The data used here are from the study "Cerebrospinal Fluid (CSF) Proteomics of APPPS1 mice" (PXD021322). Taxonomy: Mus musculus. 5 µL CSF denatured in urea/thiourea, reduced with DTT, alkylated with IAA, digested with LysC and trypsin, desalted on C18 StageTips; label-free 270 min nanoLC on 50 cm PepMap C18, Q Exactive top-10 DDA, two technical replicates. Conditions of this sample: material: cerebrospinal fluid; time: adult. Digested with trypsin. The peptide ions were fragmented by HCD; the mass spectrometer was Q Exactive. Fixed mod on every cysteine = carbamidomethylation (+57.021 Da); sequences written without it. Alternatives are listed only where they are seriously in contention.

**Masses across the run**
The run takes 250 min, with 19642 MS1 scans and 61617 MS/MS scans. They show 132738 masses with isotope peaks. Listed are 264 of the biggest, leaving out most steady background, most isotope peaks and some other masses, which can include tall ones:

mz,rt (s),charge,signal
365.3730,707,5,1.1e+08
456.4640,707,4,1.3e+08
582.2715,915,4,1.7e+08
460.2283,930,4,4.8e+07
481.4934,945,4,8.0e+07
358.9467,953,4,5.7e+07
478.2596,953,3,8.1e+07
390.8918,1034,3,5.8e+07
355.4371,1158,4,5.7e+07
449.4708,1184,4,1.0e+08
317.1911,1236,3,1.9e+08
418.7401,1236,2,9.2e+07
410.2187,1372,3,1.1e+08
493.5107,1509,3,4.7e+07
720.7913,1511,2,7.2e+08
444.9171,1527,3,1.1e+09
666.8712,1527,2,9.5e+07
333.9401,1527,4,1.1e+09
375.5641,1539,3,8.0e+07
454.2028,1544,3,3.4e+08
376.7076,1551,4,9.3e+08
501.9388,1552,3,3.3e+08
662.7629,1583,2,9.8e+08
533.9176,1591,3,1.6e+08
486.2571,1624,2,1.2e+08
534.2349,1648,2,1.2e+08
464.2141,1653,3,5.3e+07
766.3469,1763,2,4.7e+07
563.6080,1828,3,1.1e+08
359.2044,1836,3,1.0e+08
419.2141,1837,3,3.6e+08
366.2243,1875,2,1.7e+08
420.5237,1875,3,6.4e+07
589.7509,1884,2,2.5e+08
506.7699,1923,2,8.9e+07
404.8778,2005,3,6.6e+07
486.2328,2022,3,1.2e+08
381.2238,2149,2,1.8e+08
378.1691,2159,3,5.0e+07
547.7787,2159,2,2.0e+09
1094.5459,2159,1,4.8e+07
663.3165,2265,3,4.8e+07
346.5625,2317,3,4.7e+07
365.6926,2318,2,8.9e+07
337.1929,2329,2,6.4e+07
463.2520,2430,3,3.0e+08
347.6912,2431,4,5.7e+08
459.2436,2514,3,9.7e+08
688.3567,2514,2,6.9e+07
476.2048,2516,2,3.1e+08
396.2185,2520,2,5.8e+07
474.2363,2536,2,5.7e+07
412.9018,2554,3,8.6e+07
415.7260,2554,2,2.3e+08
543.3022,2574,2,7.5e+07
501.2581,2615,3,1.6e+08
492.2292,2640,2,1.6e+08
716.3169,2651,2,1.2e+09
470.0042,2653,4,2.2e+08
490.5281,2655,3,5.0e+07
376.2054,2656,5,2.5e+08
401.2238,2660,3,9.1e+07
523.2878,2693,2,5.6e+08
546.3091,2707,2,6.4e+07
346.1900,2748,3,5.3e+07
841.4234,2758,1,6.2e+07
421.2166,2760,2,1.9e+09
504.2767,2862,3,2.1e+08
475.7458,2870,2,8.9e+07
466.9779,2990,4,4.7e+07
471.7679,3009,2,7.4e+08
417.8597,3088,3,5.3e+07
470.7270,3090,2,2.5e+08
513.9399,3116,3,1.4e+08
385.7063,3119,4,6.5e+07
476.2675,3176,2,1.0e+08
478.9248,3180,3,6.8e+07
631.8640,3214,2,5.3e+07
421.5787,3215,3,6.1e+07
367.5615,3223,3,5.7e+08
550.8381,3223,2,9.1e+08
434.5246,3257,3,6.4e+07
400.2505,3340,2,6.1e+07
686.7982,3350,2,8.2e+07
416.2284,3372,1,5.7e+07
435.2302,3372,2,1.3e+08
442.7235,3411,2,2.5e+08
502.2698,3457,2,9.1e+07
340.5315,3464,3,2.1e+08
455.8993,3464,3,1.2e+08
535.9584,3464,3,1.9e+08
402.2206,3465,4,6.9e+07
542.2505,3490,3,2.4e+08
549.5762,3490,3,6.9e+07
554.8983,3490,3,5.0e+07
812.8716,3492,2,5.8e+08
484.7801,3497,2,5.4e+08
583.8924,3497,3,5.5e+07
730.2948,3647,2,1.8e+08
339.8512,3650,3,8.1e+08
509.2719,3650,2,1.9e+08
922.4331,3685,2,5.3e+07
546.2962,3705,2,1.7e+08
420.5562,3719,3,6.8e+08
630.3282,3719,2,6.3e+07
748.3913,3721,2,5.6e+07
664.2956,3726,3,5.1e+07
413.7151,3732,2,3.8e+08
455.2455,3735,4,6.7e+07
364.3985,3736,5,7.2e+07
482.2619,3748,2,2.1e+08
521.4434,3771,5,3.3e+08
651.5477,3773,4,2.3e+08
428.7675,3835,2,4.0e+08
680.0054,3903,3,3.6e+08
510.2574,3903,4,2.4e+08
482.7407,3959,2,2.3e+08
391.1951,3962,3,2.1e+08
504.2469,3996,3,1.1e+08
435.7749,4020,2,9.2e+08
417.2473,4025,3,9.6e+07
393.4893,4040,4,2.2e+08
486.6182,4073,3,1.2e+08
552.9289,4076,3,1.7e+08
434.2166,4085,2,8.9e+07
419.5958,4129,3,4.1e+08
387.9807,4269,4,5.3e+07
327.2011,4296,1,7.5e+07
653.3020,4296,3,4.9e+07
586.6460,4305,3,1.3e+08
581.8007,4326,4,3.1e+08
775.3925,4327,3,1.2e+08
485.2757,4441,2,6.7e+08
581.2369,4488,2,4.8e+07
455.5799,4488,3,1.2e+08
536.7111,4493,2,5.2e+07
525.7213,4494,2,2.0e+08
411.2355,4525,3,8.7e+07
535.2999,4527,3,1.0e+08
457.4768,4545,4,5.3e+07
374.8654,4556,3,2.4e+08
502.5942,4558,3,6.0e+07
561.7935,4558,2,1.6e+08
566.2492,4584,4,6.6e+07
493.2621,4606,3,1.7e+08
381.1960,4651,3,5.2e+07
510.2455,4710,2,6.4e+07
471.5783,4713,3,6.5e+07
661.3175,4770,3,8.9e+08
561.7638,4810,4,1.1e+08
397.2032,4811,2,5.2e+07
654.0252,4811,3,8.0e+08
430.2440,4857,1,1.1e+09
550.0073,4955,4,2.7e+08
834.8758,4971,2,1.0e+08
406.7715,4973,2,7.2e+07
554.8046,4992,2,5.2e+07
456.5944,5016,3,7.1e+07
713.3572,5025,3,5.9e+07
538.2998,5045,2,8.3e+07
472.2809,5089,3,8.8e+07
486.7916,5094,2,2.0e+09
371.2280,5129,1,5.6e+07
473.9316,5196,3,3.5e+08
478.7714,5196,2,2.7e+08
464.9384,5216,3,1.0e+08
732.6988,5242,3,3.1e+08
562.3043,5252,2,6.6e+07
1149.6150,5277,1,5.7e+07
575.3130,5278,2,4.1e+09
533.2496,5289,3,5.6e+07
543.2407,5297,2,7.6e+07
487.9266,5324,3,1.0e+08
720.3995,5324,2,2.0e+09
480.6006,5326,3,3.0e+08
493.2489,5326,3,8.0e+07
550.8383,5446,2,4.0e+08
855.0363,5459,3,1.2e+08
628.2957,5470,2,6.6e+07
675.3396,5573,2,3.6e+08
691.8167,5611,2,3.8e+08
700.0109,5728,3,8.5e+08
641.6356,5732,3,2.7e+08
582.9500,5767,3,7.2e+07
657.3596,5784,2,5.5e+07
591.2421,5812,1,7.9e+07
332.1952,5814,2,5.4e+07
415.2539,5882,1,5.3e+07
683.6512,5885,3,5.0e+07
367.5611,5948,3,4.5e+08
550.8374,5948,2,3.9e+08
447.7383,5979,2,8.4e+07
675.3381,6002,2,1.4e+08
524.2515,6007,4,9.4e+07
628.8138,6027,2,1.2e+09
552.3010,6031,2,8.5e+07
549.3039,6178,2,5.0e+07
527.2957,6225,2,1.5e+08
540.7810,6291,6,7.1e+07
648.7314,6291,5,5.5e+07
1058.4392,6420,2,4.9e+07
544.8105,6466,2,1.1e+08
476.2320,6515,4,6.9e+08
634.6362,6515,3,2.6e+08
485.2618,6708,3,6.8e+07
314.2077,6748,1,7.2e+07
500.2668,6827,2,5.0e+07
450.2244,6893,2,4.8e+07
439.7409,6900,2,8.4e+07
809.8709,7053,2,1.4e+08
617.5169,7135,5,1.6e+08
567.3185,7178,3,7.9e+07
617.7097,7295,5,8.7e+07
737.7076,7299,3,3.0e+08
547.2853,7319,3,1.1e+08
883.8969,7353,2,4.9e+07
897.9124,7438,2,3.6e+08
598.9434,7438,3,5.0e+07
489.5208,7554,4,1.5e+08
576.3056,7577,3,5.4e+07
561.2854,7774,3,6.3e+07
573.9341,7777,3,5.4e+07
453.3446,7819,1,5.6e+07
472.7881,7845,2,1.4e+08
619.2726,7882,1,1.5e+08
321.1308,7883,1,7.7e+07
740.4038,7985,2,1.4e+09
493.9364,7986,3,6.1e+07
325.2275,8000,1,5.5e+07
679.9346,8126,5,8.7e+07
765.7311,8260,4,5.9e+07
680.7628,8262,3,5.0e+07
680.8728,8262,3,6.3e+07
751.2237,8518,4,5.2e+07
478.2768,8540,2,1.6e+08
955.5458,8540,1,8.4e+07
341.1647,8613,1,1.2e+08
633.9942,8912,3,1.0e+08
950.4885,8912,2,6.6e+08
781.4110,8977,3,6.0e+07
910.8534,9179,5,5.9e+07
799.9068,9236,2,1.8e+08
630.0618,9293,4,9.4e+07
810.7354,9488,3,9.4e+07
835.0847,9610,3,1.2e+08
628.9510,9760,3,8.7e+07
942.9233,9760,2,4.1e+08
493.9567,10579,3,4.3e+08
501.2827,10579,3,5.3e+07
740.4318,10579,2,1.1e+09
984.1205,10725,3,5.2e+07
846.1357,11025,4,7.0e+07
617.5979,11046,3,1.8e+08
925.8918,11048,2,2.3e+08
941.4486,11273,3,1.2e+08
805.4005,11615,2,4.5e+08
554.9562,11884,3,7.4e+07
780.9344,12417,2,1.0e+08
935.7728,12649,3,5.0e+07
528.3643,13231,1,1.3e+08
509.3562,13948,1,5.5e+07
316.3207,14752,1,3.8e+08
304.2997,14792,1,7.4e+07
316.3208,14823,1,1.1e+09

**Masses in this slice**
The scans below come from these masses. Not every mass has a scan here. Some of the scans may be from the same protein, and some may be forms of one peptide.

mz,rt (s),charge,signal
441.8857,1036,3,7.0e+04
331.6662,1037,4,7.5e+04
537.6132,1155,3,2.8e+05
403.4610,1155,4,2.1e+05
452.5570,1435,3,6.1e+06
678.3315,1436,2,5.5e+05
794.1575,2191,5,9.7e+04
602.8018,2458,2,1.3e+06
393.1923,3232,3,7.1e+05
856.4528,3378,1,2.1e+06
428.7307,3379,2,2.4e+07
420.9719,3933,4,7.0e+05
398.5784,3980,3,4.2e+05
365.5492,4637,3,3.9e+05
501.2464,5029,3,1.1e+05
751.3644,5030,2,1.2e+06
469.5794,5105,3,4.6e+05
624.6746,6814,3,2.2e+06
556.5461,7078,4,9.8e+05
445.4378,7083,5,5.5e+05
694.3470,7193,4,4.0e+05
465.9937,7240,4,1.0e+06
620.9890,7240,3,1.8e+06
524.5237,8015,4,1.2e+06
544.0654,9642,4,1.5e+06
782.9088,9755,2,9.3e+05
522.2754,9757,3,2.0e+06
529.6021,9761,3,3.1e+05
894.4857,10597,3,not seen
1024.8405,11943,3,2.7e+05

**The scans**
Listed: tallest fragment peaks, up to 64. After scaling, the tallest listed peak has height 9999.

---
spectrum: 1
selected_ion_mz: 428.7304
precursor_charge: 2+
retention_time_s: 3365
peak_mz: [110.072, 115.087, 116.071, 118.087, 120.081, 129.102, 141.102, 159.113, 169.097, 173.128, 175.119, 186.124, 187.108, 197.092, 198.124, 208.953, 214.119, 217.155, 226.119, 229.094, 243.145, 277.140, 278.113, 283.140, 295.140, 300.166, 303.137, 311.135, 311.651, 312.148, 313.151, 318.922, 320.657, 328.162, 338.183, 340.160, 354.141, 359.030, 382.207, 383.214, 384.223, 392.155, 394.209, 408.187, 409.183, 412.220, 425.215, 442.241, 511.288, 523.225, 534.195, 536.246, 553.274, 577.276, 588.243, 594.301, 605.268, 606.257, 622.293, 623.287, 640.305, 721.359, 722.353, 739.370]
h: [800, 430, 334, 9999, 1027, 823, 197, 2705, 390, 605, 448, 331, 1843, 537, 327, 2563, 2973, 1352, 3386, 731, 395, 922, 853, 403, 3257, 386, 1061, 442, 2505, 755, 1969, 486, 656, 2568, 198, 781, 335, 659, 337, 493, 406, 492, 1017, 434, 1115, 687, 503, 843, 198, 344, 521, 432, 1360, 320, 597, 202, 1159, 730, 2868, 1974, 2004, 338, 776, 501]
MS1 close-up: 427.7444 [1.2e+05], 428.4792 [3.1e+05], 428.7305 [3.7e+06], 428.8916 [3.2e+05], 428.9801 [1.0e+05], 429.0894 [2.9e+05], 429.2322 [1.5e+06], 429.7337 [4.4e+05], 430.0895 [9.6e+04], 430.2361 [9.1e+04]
Peaks accounted for:
- y1, 118.087
- internal-SV-CO, 159.113
- internal-SV-H2O, 169.097
- a2, 186.124
- internal-SV, 187.108
- b2-NH3, 197.092
- internal-PQ-CO, 198.124
- b2, 214.119
- y2, 217.155
- internal-PQ, 226.119
- internal-NN, 229.094
- internal-PQS-H2O, 295.140
- a3, 300.166
- b3-NH3, 311.135
- internal-PQS, 313.151
- b3, 328.162
- internal-NPQ, 340.160
- b4-NH3, 408.187
- internal-PQSV, 412.220
- b4, 425.215
- y5-H2O, 511.288
- b5-NH3, 536.246
- b5, 553.274
- b6-H2O, 622.293
- b6, 640.305
- b7-H2O, 721.359
- b7-NH3, 722.353
- b7, 739.370
Best match: VNNPQSVV (0.99)
Protein: Angiotensinogen (Agt, P11859)

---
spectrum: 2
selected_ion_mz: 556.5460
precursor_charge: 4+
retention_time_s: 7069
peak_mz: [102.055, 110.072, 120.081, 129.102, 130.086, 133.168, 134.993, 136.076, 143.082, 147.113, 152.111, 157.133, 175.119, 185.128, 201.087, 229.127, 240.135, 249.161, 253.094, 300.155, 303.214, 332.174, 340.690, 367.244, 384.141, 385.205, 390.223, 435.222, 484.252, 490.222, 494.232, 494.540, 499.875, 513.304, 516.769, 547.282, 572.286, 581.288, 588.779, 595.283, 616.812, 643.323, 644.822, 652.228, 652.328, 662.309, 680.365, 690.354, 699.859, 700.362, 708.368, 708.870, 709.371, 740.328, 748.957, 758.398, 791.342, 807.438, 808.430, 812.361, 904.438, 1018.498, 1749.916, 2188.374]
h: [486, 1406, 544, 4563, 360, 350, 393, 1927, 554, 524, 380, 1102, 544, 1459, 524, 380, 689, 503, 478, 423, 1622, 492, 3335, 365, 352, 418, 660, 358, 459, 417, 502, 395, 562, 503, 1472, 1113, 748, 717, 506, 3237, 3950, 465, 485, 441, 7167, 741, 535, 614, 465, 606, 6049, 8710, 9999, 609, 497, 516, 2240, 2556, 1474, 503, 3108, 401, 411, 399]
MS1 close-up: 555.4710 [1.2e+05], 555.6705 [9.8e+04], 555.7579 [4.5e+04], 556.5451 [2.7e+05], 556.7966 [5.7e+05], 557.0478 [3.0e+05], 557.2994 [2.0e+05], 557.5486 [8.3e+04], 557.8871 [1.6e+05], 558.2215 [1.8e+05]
Peaks accounted for:
- immonium E, 102.055
- immonium H, 110.072
- y1-H2O, 129.102
- y1-NH3, 130.086
- internal-AA, 143.082
- y1, 147.113
- y2++, 152.111
- internal-LA-CO, 157.133
- internal-LA, 185.128
- internal-AE, 201.087
- internal-HD, 253.094
- y2, 303.214
- internal-LAAE, 385.205
- y11+++, 435.222
- internal-LHDQ, 494.232
- y8++, 516.769
- y4, 547.282
- y9-H2O++, 572.286
- y9++, 581.288
- b5, 595.283
- y10++, 616.812
- y11-H2O++, 643.323
- y11++, 652.328
- y5, 662.309
- b6-H2O, 690.354
- y12-H2O++, 699.859
- y12-NH3++, 700.362
- b6, 708.368
- y12++, 708.870
- y12++ M+1, 709.371
- y13++, 758.398
- b7, 807.438
- y7, 904.438
Best match: TLHDQLVLAAEKLEDEDRK (0.99)
Protein: Angiotensinogen (Agt, P11859)

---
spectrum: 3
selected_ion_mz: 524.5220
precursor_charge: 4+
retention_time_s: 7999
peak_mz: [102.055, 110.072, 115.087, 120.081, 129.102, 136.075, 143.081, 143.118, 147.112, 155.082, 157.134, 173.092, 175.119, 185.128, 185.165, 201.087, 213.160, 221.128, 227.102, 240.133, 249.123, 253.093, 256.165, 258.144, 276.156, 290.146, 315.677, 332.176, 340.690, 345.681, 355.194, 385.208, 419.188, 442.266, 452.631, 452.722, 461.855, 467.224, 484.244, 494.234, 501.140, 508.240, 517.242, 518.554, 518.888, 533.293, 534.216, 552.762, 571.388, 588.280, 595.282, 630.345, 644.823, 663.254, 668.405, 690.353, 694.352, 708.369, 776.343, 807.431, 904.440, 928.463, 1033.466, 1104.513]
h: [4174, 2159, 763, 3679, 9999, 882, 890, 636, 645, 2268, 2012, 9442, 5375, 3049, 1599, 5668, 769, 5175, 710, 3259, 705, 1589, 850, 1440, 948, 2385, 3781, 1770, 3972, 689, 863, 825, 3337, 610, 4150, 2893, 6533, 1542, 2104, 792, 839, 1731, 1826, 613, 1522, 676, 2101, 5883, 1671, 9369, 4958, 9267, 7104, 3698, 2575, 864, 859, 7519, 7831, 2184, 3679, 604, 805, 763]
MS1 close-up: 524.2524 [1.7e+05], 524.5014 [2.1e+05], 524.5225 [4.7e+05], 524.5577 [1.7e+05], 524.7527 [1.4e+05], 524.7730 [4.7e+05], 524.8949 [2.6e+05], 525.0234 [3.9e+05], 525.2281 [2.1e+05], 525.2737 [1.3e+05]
Compared with scan 2, the neutral mass is about 128.10 Da lighter. Recurring here: scan 2's b5, b6 and b7. Moved by the same mass, divided by the ion's charge: scan 2's y2 to 175.119 (y1 here), y4 to 419.188 (y3 here), y5 to 534.216 (y4 here), y7 to 776.343 (y6 here), y8++ to 452.722 (y7++ here).
Peaks accounted for:
- immonium E, 102.055
- immonium H, 110.072
- internal-AA-CO, 115.087
- internal-AA, 143.081
- internal-LA-CO, 157.134
- internal-AE-CO, 173.092
- y1, 175.119
- internal-LA, 185.128
- internal-LV-CO, 185.165
- internal-AE, 201.087
- internal-LV, 213.160
- internal-EK-H2O, 240.133
- internal-HD, 253.093
- internal-LAA, 256.165
- internal-EK, 258.144
- y2, 290.146
- b6-H2O++, 345.681
- internal-LAAE, 385.208
- y3, 419.188
- internal-AEKL, 442.266
- y7++, 452.722
- b4, 467.224
- internal-LHDQ, 494.234
- y8-H2O++, 508.240
- y8++, 517.242
- y4, 534.216
- y9++, 552.762
- y10++, 588.280
- b5, 595.282
- y11++, 644.823
- y5, 663.254
- b6-H2O, 690.353
- y12++, 694.352
- b6, 708.369
- y6, 776.343
- b7, 807.431
- y7, 904.440
- y8, 1033.466
- y9, 1104.513
Best match: TLHDQLVLAAEKLEDEDR (0.99)
Protein: Angiotensinogen (Agt, P11859)

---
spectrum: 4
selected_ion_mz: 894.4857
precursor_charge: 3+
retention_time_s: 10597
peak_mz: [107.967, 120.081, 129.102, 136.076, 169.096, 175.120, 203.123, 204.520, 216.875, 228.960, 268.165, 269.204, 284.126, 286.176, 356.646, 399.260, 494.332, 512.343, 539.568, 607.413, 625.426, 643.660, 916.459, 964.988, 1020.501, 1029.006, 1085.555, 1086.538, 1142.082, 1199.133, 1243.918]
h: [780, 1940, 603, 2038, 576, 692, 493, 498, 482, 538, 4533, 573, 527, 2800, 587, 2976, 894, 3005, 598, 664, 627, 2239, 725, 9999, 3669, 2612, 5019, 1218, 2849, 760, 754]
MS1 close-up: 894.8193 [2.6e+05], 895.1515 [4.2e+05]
Peaks accounted for:
- immonium F, 120.081
- y1, 175.120
- b3-H2O, 268.165
- b3, 286.176
- b4, 399.260
- b5-H2O, 494.332
- b5, 512.343
- b6-H2O, 607.413
- b6, 625.426
- y15++, 916.459
- y16++, 964.988
- y17-NH3++, 1020.501
- y17++, 1029.006
- y18++, 1085.555
Best match: ATLLLIQPHCTSDLDRVEALIFR (0.90)
Protein: Angiotensinogen (Agt, P11859)

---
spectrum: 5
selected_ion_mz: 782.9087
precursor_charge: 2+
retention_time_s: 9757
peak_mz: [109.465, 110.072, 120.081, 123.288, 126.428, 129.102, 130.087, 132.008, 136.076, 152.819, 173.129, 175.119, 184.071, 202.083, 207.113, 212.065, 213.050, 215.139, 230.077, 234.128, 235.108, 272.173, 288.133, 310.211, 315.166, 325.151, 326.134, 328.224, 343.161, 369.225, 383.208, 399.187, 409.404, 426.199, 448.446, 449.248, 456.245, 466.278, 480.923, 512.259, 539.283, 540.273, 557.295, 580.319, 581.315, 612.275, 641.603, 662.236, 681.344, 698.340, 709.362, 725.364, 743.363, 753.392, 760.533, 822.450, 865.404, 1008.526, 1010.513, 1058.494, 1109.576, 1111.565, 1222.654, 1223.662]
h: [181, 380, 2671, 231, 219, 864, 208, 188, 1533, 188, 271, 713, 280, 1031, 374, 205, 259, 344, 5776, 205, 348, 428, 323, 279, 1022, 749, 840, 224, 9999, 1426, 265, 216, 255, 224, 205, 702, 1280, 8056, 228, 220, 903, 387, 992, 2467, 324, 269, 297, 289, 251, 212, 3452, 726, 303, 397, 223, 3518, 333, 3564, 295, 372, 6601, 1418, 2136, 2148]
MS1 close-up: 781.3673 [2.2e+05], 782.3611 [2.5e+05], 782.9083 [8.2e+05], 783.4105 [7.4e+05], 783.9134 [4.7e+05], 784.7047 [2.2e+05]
Peaks accounted for:
- y1, 175.119
- a2, 202.083
- b2-H2O, 212.065
- b2-NH3, 213.050
- internal-LT, 215.139
- b2, 230.077
- y2, 272.173
- internal-TW, 288.133
- internal-LLT-H2O, 310.211
- a3, 315.166
- b3-H2O, 325.151
- b3-NH3, 326.134
- internal-LLT, 328.224
- b3, 343.161
- y3, 369.225
- y4-NH3, 449.248
- b4, 456.245
- y4, 466.278
- b5-H2O, 539.283
- b5, 557.295
- y5, 580.319
- y6, 709.362
- b6-H2O, 725.364
- y7, 822.450
- y8, 1008.526
- y9, 1109.576
- y10, 1222.654
- y10 M+1, 1223.662
Best match: NDLLTWIENPPPR (0.99)
Protein: Angiotensinogen (Agt, P11859)

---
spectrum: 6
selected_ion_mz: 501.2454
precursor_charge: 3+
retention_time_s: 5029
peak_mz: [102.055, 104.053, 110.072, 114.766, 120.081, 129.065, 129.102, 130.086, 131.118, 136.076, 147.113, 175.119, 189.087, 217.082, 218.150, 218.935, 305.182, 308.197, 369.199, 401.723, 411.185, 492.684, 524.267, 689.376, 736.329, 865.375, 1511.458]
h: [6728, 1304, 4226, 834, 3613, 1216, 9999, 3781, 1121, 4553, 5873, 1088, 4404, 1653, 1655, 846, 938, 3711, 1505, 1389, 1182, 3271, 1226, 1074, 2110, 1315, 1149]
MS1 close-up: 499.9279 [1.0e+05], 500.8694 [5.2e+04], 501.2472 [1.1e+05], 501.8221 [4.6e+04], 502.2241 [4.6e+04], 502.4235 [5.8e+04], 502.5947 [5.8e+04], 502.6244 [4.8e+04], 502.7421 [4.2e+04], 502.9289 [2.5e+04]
Peaks accounted for:
- immonium E, 102.055
- immonium M, 104.053
- y1-H2O, 129.102
- y1-NH3, 130.086
- y1, 147.113
- a2, 189.087
- b2, 217.082
- y2, 218.150
- y3, 305.182
- internal-PPI, 308.197
- b4, 411.185
- b5, 524.267
- y7, 736.329
- y8, 865.375
Best match: TDPPIIEGNMESAK (0.99)
Protein: Contactin-1 (Cntn1, P12960)

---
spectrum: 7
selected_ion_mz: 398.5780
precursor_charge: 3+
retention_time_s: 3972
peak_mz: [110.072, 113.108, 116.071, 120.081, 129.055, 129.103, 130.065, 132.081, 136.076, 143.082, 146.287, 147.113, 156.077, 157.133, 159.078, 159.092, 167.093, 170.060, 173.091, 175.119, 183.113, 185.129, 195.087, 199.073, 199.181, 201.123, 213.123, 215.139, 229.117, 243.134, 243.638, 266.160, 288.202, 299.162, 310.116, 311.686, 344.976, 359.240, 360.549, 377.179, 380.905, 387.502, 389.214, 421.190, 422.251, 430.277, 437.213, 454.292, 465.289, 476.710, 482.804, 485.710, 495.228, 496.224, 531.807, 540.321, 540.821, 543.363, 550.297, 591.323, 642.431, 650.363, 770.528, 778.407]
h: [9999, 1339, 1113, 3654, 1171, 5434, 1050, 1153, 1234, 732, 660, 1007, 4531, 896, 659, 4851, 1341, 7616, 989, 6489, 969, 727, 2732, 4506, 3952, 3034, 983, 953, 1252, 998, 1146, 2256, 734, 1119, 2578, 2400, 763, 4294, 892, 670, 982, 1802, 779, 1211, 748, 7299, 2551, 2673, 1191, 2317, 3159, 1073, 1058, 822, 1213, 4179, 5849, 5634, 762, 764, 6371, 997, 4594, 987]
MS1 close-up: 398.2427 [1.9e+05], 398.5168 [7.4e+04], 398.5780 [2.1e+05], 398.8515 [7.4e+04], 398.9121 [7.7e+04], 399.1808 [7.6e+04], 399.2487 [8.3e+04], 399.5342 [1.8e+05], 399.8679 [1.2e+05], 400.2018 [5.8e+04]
Peaks accounted for:
- immonium H, 110.072
- internal-AA, 143.082
- internal-LA-CO, 157.133
- internal-GH-CO, 167.093
- y1, 175.119
- internal-LA, 185.129
- internal-GH, 195.087
- a2, 201.123
- b2, 229.117
- internal-HK, 266.160
- y2, 288.202
- internal-DGH, 310.116
- y3, 359.240
- y10+++, 360.549
- internal-GHKV, 422.251
- y4, 430.277
- y8++, 454.292
- y9++, 482.804
- y10-NH3++, 531.807
- y10++, 540.321
- y10++ M+1, 540.821
- y5, 543.363
- y6, 642.431
- b6, 650.363
- y7, 770.528
Best match: LDGHKVLAALR selected as M+1 (0.99)
Protein: Angiotensinogen (Agt, P11859)

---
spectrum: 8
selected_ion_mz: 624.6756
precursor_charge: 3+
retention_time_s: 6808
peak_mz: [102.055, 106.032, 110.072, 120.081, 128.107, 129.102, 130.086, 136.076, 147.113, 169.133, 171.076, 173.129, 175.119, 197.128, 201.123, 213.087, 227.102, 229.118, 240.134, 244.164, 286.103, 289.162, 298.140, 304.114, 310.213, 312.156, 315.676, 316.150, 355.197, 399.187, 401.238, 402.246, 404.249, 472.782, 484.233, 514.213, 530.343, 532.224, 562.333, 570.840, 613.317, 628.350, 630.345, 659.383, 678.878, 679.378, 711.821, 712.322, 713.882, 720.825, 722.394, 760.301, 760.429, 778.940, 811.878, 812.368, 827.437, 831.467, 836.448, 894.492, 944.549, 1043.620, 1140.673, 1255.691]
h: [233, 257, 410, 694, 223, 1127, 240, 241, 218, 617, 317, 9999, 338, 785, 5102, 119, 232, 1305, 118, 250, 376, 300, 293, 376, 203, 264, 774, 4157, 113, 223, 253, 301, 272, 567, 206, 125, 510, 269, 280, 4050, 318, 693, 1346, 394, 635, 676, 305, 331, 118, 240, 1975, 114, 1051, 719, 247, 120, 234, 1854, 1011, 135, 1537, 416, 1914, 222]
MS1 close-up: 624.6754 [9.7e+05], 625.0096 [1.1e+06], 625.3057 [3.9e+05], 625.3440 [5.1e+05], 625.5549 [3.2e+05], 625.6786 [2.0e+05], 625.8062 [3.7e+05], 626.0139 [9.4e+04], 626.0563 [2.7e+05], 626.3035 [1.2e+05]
Peaks accounted for:
- immonium E, 102.055
- internal-PV-CO, 169.133
- a2, 173.129
- y1, 175.119
- internal-PV, 197.128
- b2, 201.123
- internal-DP, 213.087
- internal-LD, 229.118
- internal-STD-H2O, 286.103
- y2, 289.162
- b3-H2O, 298.140
- internal-STD, 304.114
- internal-PVL, 310.213
- internal-DPV, 312.156
- b3, 316.150
- y3, 402.246
- y8++, 472.782
- y4, 530.343
- y10++, 570.840
- y11++, 628.350
- y5, 659.383
- y12++, 678.878
- y12++ M+1, 679.378
- y13-NH3++, 713.882
- y13++, 722.394
- y6, 760.429
- y14++, 778.940
- y15-H2O++, 827.437
- y7, 831.467
- y15++, 836.448
- y8, 944.549
- y9, 1043.620
- y10, 1140.673
- y11, 1255.691
Best match: SLDLSTDPVLATEKINR (0.99)
Protein: Angiotensinogen (Agt, P11859)

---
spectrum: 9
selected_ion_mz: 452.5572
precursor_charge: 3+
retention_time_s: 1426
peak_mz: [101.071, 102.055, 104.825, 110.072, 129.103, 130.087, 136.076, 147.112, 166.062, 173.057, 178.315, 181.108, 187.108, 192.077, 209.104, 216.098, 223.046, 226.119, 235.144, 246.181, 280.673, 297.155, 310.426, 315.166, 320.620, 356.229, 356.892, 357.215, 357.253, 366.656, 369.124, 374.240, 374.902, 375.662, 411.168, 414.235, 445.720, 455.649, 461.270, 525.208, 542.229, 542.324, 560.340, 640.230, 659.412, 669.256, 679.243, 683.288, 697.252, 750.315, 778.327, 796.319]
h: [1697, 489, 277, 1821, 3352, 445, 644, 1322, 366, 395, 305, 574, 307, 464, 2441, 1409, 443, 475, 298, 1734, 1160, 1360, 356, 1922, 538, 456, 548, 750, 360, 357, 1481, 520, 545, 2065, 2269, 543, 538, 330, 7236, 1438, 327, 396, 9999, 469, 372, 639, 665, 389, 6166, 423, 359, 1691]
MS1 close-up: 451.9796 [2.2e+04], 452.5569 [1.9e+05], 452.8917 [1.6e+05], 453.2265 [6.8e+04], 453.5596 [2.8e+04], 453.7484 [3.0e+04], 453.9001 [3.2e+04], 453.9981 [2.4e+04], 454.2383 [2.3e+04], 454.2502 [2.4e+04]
Peaks accounted for:
- immonium Q, 101.071
- immonium H, 110.072
- y1-H2O, 129.103
- y1-NH3, 130.087
- y1, 147.112
- internal-DG, 173.057
- a2, 181.108
- internal-VS, 187.108
- b2, 209.104
- internal-SQ, 216.098
- y2, 246.181
- y5++, 280.673
- internal-VSQ-H2O, 297.155
- internal-VSQ, 315.166
- b7++, 320.620
- y3-H2O, 356.229
- y3-NH3, 357.215
- y3, 374.240
- b4, 411.168
- internal-VVSQ, 414.235
- y4, 461.270
- b6, 525.208
- y5-H2O, 542.324
- y5, 560.340
- b7, 640.230
- y6, 659.412
- a8, 669.256
- b8-H2O, 679.243
- b8, 697.252
- b9, 796.319
Best match: AHSDGGDGVVSQVK (0.99)
Protein: Contactin-1 (Cntn1, P12960)

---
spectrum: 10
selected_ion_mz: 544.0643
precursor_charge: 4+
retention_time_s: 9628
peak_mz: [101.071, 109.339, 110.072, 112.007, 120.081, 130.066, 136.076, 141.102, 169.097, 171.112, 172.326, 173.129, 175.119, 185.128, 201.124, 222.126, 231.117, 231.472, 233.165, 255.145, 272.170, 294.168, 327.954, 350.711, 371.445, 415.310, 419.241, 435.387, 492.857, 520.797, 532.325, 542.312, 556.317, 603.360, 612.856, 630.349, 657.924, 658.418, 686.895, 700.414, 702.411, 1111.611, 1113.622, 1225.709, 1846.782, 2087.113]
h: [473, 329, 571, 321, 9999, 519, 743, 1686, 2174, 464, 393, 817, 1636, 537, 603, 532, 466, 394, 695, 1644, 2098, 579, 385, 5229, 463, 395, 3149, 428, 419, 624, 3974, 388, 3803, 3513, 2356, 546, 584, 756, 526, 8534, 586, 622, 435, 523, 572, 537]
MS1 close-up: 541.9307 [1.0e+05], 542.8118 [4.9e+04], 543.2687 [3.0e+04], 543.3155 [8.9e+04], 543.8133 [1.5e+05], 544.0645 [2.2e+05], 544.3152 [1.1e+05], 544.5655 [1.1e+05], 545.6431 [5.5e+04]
Peaks accounted for:
- immonium Q, 101.071
- immonium H, 110.072
- immonium F, 120.081
- internal-PA-CO, 141.102
- internal-PA, 169.097
- internal-SL-CO, 173.129
- y1, 175.119
- internal-LA, 185.128
- internal-SL, 201.124
- y2-NH3, 255.145
- y2, 272.170
- y6++, 350.711
- y3, 419.241
- b9++, 520.797
- y4, 532.325
- b10++, 556.317
- y5, 603.360
- b11++, 612.856
- y6, 700.414
Best match: LKHSFVQSLALFTPALFPR selected as M+1 (0.99)
Protein: Angiotensinogen (Agt, P11859)

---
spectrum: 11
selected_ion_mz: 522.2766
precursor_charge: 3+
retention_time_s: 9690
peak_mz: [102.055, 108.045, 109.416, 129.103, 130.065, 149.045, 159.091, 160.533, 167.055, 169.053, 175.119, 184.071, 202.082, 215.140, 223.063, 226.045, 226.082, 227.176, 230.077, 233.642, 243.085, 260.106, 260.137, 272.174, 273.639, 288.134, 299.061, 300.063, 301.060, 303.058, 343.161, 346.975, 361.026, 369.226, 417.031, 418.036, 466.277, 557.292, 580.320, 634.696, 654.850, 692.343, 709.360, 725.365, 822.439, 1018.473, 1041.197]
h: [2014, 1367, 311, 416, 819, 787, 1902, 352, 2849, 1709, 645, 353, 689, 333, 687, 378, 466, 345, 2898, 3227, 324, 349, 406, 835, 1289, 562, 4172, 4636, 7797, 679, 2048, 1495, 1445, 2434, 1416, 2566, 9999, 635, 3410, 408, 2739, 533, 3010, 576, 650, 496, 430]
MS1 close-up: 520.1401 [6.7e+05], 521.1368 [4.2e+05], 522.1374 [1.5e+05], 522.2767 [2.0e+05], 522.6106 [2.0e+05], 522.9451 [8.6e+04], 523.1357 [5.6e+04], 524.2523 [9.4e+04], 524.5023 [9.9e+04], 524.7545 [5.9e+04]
Same neutral mass as scan 5, in a different charge state. The peaks in common include that scan's b5, y1, y2, y3, y4, y5, y6 and y7.
Peaks accounted for:
- immonium E, 102.055
- immonium W, 159.091
- y1, 175.119
- a2, 202.082
- internal-LT, 215.140
- internal-LL, 227.176
- b2, 230.077
- y4++, 233.642
- internal-TW-CO, 260.137
- y2, 272.174
- internal-TW, 288.134
- b3, 343.161
- y3, 369.226
- y4, 466.277
- b5, 557.292
- y5, 580.320
- y6-NH3, 692.343
- y6, 709.360
- b6-H2O, 725.365
- y7, 822.439
Best match: NDLLTWIENPPPR (0.99)
Protein: Angiotensinogen (Agt, P11859)

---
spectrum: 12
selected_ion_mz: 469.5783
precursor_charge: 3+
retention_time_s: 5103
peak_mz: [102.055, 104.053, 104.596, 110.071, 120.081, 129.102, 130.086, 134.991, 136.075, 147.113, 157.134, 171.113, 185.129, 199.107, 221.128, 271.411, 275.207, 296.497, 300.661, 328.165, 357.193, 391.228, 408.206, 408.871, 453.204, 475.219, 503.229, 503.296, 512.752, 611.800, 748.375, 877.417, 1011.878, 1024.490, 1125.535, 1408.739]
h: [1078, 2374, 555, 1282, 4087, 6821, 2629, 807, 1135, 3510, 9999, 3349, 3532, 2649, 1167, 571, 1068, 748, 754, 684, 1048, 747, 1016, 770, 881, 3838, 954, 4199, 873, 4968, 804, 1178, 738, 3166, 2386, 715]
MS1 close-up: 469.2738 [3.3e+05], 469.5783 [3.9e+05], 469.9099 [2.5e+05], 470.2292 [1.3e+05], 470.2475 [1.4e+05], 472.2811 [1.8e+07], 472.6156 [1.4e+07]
Peaks accounted for:
- immonium E, 102.055
- immonium M, 104.053
- immonium F, 120.081
- y1-H2O, 129.102
- y1-NH3, 130.086
- y1, 147.113
- a2, 157.134
- internal-PT-CO, 171.113
- b2, 185.129
- internal-PT, 199.107
- y2, 275.207
- y5-NH3++, 300.661
- internal-PMK, 357.193
- internal-PTFE, 475.219
- y4, 503.296
- y8++, 512.752
- y10++, 611.800
- y6, 748.375
- y7, 877.417
- y8, 1024.490
- y9, 1125.535
Best match: LAPTFEMNPMKK (0.99)
Protein: Contactin-1 (Cntn1, P12960)

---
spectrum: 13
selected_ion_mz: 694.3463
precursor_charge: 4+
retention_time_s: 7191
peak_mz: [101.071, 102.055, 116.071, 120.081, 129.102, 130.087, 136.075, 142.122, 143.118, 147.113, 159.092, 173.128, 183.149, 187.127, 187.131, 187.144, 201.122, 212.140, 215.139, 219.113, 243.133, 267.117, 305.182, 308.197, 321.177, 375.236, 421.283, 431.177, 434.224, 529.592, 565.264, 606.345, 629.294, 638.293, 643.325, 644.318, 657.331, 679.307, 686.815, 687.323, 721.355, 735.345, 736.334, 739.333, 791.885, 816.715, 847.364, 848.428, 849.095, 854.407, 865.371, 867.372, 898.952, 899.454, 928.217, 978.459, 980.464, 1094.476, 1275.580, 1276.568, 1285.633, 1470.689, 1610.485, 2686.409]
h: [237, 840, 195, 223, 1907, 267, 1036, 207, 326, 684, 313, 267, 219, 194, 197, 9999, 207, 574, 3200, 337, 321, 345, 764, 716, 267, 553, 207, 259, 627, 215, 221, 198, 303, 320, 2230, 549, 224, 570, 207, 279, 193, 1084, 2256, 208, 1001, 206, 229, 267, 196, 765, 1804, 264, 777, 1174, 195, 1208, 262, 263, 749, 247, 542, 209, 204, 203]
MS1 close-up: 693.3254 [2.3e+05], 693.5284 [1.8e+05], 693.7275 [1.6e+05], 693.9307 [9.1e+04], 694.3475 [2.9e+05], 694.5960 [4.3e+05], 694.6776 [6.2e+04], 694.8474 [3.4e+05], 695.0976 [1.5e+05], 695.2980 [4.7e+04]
Against scan 6, the neutral mass is about 1272.64 Da heavier. Shared peaks include scan 6's y1, y3, y7 and y8.
Peaks accounted for:
- immonium E, 102.055
- y1-H2O, 129.102
- y1-NH3, 130.087
- y1, 147.113
- immonium W, 159.092
- a2, 187.144
- y2-NH3, 201.122
- b2, 215.139
- internal-IE, 243.133
- y3, 305.182
- internal-PPI, 308.197
- internal-PPII, 421.283
- internal-LSDD, 431.177
- y4, 434.224
- b14+++, 529.592
- y5, 565.264
- y12++, 643.325
- y6, 679.307
- y7, 736.334
- y8-H2O, 847.364
- y8, 865.371
- b16++, 898.952
- b16++ M+1, 899.454
- y9, 978.459
- y12, 1285.633
Best match: TILSDDWKDAKTDPPIIEGNMESAK (0.90)
Protein: Contactin-1 (Cntn1, P12960)

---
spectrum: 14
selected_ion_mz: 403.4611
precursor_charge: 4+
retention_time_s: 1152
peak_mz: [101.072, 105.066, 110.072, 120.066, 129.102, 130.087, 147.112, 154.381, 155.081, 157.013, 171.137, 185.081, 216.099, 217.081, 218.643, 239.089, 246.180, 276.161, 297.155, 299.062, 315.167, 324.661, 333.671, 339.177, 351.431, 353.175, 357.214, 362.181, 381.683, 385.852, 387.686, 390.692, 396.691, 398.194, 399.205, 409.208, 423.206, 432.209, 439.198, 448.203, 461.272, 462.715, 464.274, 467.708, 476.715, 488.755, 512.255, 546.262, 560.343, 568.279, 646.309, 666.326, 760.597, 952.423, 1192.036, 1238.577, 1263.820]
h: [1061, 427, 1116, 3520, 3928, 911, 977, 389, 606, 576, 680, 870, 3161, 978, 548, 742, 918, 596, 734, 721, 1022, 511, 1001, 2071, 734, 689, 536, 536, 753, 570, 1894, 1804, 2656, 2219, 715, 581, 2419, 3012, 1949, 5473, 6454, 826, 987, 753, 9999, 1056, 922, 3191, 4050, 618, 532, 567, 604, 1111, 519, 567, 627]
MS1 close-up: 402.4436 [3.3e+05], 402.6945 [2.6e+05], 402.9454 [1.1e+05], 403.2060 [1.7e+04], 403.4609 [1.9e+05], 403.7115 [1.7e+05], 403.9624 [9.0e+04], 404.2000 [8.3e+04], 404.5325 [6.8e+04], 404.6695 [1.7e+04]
Relative to scan 9, the neutral mass is about 255.17 Da heavier. Shared peaks include that scan's y1, y2, y4 and y5. Shifted by that mass, divided by the ion's charge: that scan's b2 to 464.274 (b4 here), b4 to 666.326 (b6 here), b7++ to 448.203 (b9++ here), b8 to 952.423 (b10 here).
Peaks accounted for:
- immonium Q, 101.072
- immonium H, 110.072
- y1-H2O, 129.102
- y1-NH3, 130.087
- y1, 147.112
- internal-SQ, 216.099
- y2, 246.180
- b5++, 276.161
- internal-VSQ-H2O, 297.155
- internal-VSQ, 315.167
- b6-H2O++, 324.661
- b6++, 333.671
- b7-H2O++, 353.175
- y3-NH3, 357.214
- b7++, 362.181
- b8-H2O++, 381.683
- b8++, 390.692
- prec-NH3++++, 399.205
- b9-H2O++, 439.198
- b9++, 448.203
- y4, 461.272
- b4, 464.274
- b10-H2O++, 467.708
- b10++, 476.715
- y5, 560.343
- b6, 666.326
- b10, 952.423
Best match: VRAHSDGGDGVVSQVK (0.99)
Protein: Contactin-1 (Cntn1, P12960)

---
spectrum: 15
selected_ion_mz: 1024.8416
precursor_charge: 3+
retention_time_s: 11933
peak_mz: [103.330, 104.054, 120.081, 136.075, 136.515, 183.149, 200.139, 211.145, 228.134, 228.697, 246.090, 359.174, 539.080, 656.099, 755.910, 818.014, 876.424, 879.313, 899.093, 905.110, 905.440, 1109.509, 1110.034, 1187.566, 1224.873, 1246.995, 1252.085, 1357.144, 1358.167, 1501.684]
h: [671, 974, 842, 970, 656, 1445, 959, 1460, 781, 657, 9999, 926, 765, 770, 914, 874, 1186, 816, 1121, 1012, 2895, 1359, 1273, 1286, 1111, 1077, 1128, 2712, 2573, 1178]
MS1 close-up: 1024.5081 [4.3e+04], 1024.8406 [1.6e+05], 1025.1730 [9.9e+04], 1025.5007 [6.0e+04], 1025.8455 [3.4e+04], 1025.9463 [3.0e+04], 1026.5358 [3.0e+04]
Peaks accounted for:
- immonium M, 104.054
- immonium F, 120.081
- immonium Y, 136.075
- internal-LP-CO, 183.149
- internal-NL-CO, 200.139
- internal-LP, 211.145
- internal-NL, 228.134
- b2, 246.090
- b3, 359.174
- y7, 876.424
- y24+++, 905.110
- y15-H2O++, 905.440
- y19++, 1109.509
- y21++, 1187.566
- y22++, 1252.085
- y24++, 1357.144
Best match: MNLPLEGVSTDSTLLFNTYVHFQGTMR selected as M+1 (0.60) / something else (0.40)
Protein: Angiotensinogen (Agt, P11859), if the peptide is right

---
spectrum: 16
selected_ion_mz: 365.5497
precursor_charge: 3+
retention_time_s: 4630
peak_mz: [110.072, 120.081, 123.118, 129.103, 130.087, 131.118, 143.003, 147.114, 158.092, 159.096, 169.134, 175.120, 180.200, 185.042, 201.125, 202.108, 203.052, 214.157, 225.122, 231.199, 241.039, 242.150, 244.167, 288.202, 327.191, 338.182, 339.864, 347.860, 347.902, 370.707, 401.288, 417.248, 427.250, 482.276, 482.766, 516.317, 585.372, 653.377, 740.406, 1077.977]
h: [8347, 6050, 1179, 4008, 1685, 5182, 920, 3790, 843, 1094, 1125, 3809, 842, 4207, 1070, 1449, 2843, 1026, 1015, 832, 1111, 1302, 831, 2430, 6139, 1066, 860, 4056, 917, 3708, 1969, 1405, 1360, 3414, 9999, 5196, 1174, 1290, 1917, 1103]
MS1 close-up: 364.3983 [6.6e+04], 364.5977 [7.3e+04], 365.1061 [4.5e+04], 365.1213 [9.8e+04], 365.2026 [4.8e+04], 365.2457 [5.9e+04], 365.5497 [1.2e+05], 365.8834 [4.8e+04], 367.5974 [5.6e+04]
Peaks accounted for:
- immonium H, 110.072
- y1-NH3, 158.092
- y1, 175.120
- internal-LS, 201.125
- a2, 214.157
- b2-NH3, 225.122
- b2, 242.150
- y2, 288.202
- y5++, 327.191
- internal-LSH, 338.182
- y6++, 370.707
- y3, 401.288
- y7++, 427.250
- y8-H2O++, 482.276
- y8-NH3++, 482.766
- y4, 516.317
- y5, 653.377
- y6, 740.406
Best match: LQLSHDLLR (0.99)
Protein: Neuromedin-B (Nmb, Q9CR53)

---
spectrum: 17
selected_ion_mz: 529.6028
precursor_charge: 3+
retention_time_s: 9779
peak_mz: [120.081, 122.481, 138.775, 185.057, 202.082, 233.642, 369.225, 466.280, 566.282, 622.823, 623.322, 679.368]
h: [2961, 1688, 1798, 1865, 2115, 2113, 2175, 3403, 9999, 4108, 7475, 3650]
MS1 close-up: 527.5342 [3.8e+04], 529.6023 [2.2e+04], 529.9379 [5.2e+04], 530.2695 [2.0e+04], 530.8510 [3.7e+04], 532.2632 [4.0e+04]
Peaks accounted for:
- a2, 202.082
- y4++, 233.642
- y3, 369.225
- y4, 466.280
- y9++, 566.282
- y10++, 622.823
- y11++, 679.368
Best match: NDLLTWIENPPPR + a sodium ion in place of a proton (+21.982 Da) (site open) (0.40) / something else (0.60)
Protein: Angiotensinogen (Agt, P11859), if the peptide is right

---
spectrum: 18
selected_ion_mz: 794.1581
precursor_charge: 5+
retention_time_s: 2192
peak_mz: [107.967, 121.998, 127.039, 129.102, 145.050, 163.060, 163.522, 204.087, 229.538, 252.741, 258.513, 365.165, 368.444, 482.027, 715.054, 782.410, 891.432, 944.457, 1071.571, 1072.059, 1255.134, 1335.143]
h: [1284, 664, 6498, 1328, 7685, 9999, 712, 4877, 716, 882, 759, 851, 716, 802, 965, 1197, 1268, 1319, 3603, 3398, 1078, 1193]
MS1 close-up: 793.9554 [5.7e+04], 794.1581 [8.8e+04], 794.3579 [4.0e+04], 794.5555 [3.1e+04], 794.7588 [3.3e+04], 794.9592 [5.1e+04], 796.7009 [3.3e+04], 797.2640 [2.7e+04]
Peaks accounted for: no ion series assigned
Best match: unknown

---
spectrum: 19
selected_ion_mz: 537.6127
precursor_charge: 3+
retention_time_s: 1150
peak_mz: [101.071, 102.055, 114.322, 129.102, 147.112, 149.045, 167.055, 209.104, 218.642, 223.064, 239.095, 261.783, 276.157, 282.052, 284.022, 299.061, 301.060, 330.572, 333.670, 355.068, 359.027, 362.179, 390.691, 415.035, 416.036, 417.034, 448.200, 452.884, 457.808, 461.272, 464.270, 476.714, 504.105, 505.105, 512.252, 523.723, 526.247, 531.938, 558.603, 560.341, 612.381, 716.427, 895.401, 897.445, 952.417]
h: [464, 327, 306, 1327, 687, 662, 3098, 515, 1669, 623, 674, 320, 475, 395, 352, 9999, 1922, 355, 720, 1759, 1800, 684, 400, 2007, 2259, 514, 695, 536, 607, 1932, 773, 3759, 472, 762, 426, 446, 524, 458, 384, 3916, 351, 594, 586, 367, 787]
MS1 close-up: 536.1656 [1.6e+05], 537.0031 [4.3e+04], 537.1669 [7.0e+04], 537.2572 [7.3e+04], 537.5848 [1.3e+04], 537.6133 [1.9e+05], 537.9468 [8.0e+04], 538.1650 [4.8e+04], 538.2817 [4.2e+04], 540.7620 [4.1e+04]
Same neutral mass as scan 14, at another charge and at about the same time. The peaks in common include scan 14's b7++, b8++, b9++, b10, b10++, y1, y4 and y5.
Peaks accounted for:
- immonium Q, 101.071
- y1-H2O, 129.102
- y1, 147.112
- b5++, 276.157
- b6++, 333.670
- b7++, 362.179
- b8++, 390.691
- b9++, 448.200
- y4, 461.272
- b4, 464.270
- b10++, 476.714
- b11++, 526.247
- prec-NH3+++, 531.938
- y5, 560.341
- y7, 716.427
- b9, 895.401
- b10, 952.417
Best match: VRAHSDGGDGVVSQVK (0.99)
Protein: Contactin-1 (Cntn1, P12960)

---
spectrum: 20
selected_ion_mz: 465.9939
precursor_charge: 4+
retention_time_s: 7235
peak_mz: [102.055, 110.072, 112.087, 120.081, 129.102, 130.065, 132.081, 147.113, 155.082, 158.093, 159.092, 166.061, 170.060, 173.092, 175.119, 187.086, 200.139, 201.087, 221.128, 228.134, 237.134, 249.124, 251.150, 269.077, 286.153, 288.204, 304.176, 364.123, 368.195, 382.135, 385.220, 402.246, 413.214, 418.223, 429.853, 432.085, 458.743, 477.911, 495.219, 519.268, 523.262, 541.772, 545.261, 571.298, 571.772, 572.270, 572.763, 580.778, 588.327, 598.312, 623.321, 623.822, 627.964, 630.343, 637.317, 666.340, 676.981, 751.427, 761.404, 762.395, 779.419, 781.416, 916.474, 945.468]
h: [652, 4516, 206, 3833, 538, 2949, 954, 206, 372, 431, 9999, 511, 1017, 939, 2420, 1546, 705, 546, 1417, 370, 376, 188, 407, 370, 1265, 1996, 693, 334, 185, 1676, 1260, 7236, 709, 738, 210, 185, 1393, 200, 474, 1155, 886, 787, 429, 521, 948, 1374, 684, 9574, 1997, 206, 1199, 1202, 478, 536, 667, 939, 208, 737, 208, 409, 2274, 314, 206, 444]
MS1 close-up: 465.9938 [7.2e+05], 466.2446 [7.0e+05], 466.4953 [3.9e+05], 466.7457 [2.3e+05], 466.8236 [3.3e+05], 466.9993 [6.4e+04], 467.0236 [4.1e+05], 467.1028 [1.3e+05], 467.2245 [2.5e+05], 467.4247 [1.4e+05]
Peaks accounted for:
- immonium E, 102.055
- immonium H, 110.072
- immonium R-NH3, 112.087
- immonium F, 120.081
- y1-NH3, 158.093
- immonium W, 159.092
- y1, 175.119
- internal-NI-CO, 200.139
- internal-TF-CO, 221.128
- internal-NI, 228.134
- internal-TF, 249.124
- internal-IH, 251.150
- y4-NH3++, 286.153
- y2, 288.204
- b2, 304.176
- internal-HED-H2O, 364.123
- internal-HED, 382.135
- y3-NH3, 385.220
- y3, 402.246
- b3, 418.223
- b7++, 458.743
- internal-IHED, 495.219
- b4, 519.268
- b8++, 523.262
- y8++, 541.772
- y4-NH3, 571.298
- b9-H2O++, 571.772
- b9-NH3++, 572.270
- b9++, 580.778
- y4, 588.327
- y9++, 598.312
- b10++, 637.317
- b5, 666.340
- a6, 751.427
- b6-H2O, 761.404
- b6-NH3, 762.395
- b6, 779.419
- b7, 916.474
- y7, 945.468
Best match: RFNTFIHEDIWNIR (0.99)
Protein: Ribonuclease 4 (Rnase4, Q9JJH1)

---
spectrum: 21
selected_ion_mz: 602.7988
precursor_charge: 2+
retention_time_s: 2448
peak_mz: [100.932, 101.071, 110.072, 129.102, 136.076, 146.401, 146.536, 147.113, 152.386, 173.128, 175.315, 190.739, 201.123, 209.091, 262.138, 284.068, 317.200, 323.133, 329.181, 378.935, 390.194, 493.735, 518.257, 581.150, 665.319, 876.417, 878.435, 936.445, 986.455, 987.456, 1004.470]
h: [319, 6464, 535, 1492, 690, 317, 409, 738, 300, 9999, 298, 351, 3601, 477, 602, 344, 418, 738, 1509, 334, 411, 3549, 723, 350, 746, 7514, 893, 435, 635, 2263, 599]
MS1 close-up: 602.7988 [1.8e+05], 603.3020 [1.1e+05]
Peaks accounted for:
- immonium Q, 101.071
- y1-H2O, 129.102
- y1, 147.113
- a2, 173.128
- b2, 201.123
- b3, 329.181
- y9-H2O++, 493.735
- y8, 876.417
- y9-H2O, 986.455
- y9, 1004.470
Best match: LSQVDPEM(+15.99)AAK (0.90)
Protein: tRNA dimethylallyltransferase (Trit1, Q80UN9)

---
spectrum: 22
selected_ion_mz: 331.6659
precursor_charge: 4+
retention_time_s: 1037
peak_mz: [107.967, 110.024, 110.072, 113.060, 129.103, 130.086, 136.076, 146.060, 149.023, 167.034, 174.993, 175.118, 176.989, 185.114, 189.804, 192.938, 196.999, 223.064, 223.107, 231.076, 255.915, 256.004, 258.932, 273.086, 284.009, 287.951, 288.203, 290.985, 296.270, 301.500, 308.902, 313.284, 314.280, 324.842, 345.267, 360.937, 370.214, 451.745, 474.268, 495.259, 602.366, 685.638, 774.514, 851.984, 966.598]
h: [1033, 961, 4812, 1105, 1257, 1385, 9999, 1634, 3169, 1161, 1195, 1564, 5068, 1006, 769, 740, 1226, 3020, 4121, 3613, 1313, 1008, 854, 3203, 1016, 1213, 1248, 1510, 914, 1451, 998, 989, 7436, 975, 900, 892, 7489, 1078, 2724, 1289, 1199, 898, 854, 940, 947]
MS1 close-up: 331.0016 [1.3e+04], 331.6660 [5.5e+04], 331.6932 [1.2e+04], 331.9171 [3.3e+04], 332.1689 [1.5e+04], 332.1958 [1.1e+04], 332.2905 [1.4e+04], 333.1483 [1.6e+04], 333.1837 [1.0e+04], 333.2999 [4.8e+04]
Peaks accounted for:
- immonium H, 110.072
- immonium Y, 136.076
- y1, 175.118
- y2, 288.203
- y7+++, 301.500
- y6++, 370.214
- y7++, 451.745
- y4, 474.268
- y8++, 495.259
- y5, 602.366
Best match: NGYSYHKGELR (0.99)
Protein: Contactin-1 (Cntn1, P12960)

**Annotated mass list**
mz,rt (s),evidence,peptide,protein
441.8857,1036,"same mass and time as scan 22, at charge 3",NGYSYHKGELR,Cntn1
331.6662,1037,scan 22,NGYSYHKGELR,Cntn1
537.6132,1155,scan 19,VRAHSDGGDGVVSQVK,Cntn1
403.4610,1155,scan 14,VRAHSDGGDGVVSQVK,Cntn1
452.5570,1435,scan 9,AHSDGGDGVVSQVK,Cntn1
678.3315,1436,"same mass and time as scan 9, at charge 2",AHSDGGDGVVSQVK,Cntn1
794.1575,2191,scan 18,unknown,-
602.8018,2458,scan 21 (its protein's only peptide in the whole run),LSQVDPEM(+15.99)AAK,Trit1 (rests on one peptide)
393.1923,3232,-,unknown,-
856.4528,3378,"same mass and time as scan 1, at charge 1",VNNPQSVV,Agt
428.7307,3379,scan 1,VNNPQSVV,Agt
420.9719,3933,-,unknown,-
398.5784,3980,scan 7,LDGHKVLAALR selected as M+1,Agt
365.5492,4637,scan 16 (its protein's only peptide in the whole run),LQLSHDLLR,Nmb (rests on one peptide)
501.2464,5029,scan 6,TDPPIIEGNMESAK,Cntn1
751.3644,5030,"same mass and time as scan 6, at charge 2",TDPPIIEGNMESAK,Cntn1
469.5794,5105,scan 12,LAPTFEMNPMKK,Cntn1
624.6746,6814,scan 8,SLDLSTDPVLATEKINR,Agt
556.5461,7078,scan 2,TLHDQLVLAAEKLEDEDRK,Agt
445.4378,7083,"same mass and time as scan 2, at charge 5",TLHDQLVLAAEKLEDEDRK,Agt
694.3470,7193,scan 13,TILSDDWKDAKTDPPIIEGNMESAK,Cntn1
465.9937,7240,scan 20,RFNTFIHEDIWNIR,Rnase4
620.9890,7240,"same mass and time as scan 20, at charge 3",RFNTFIHEDIWNIR,Rnase4
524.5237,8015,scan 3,TLHDQLVLAAEKLEDEDR,Agt
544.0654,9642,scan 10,LKHSFVQSLALFTPALFPR selected as M+1,Agt
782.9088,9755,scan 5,NDLLTWIENPPPR,Agt
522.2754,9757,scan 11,NDLLTWIENPPPR,Agt
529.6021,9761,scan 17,NDLLTWIENPPPR with a sodium ion in place of a proton (+21.982 Da) (unlocalised) (only a guess),"Agt, if the peptide is right"
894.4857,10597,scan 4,ATLLLIQPHCTSDLDRVEALIFR,Agt
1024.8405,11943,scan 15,MNLPLEGVSTDSTLLFNTYVHFQGTMR selected as M+1 (uncertain),"Agt, if the peptide is right"

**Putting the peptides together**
- Scans 1, 2, 3, 4, 5, 7, 8, 10 and 11: 8 peptides of Angiotensinogen (Agt, P11859). These scans cover residues 74-92, 165-175, 209-244, 331-366 and 470-477 of its 477 residues. Scans 15 and 17 may belong here too.
- Scans 6, 9, 12, 13, 14, 19 and 22: 6 peptides of Contactin-1 (Cntn1, P12960). These scans cover residues 367-377, 411-422, 645-669 and 978-993 of its 1020 residues.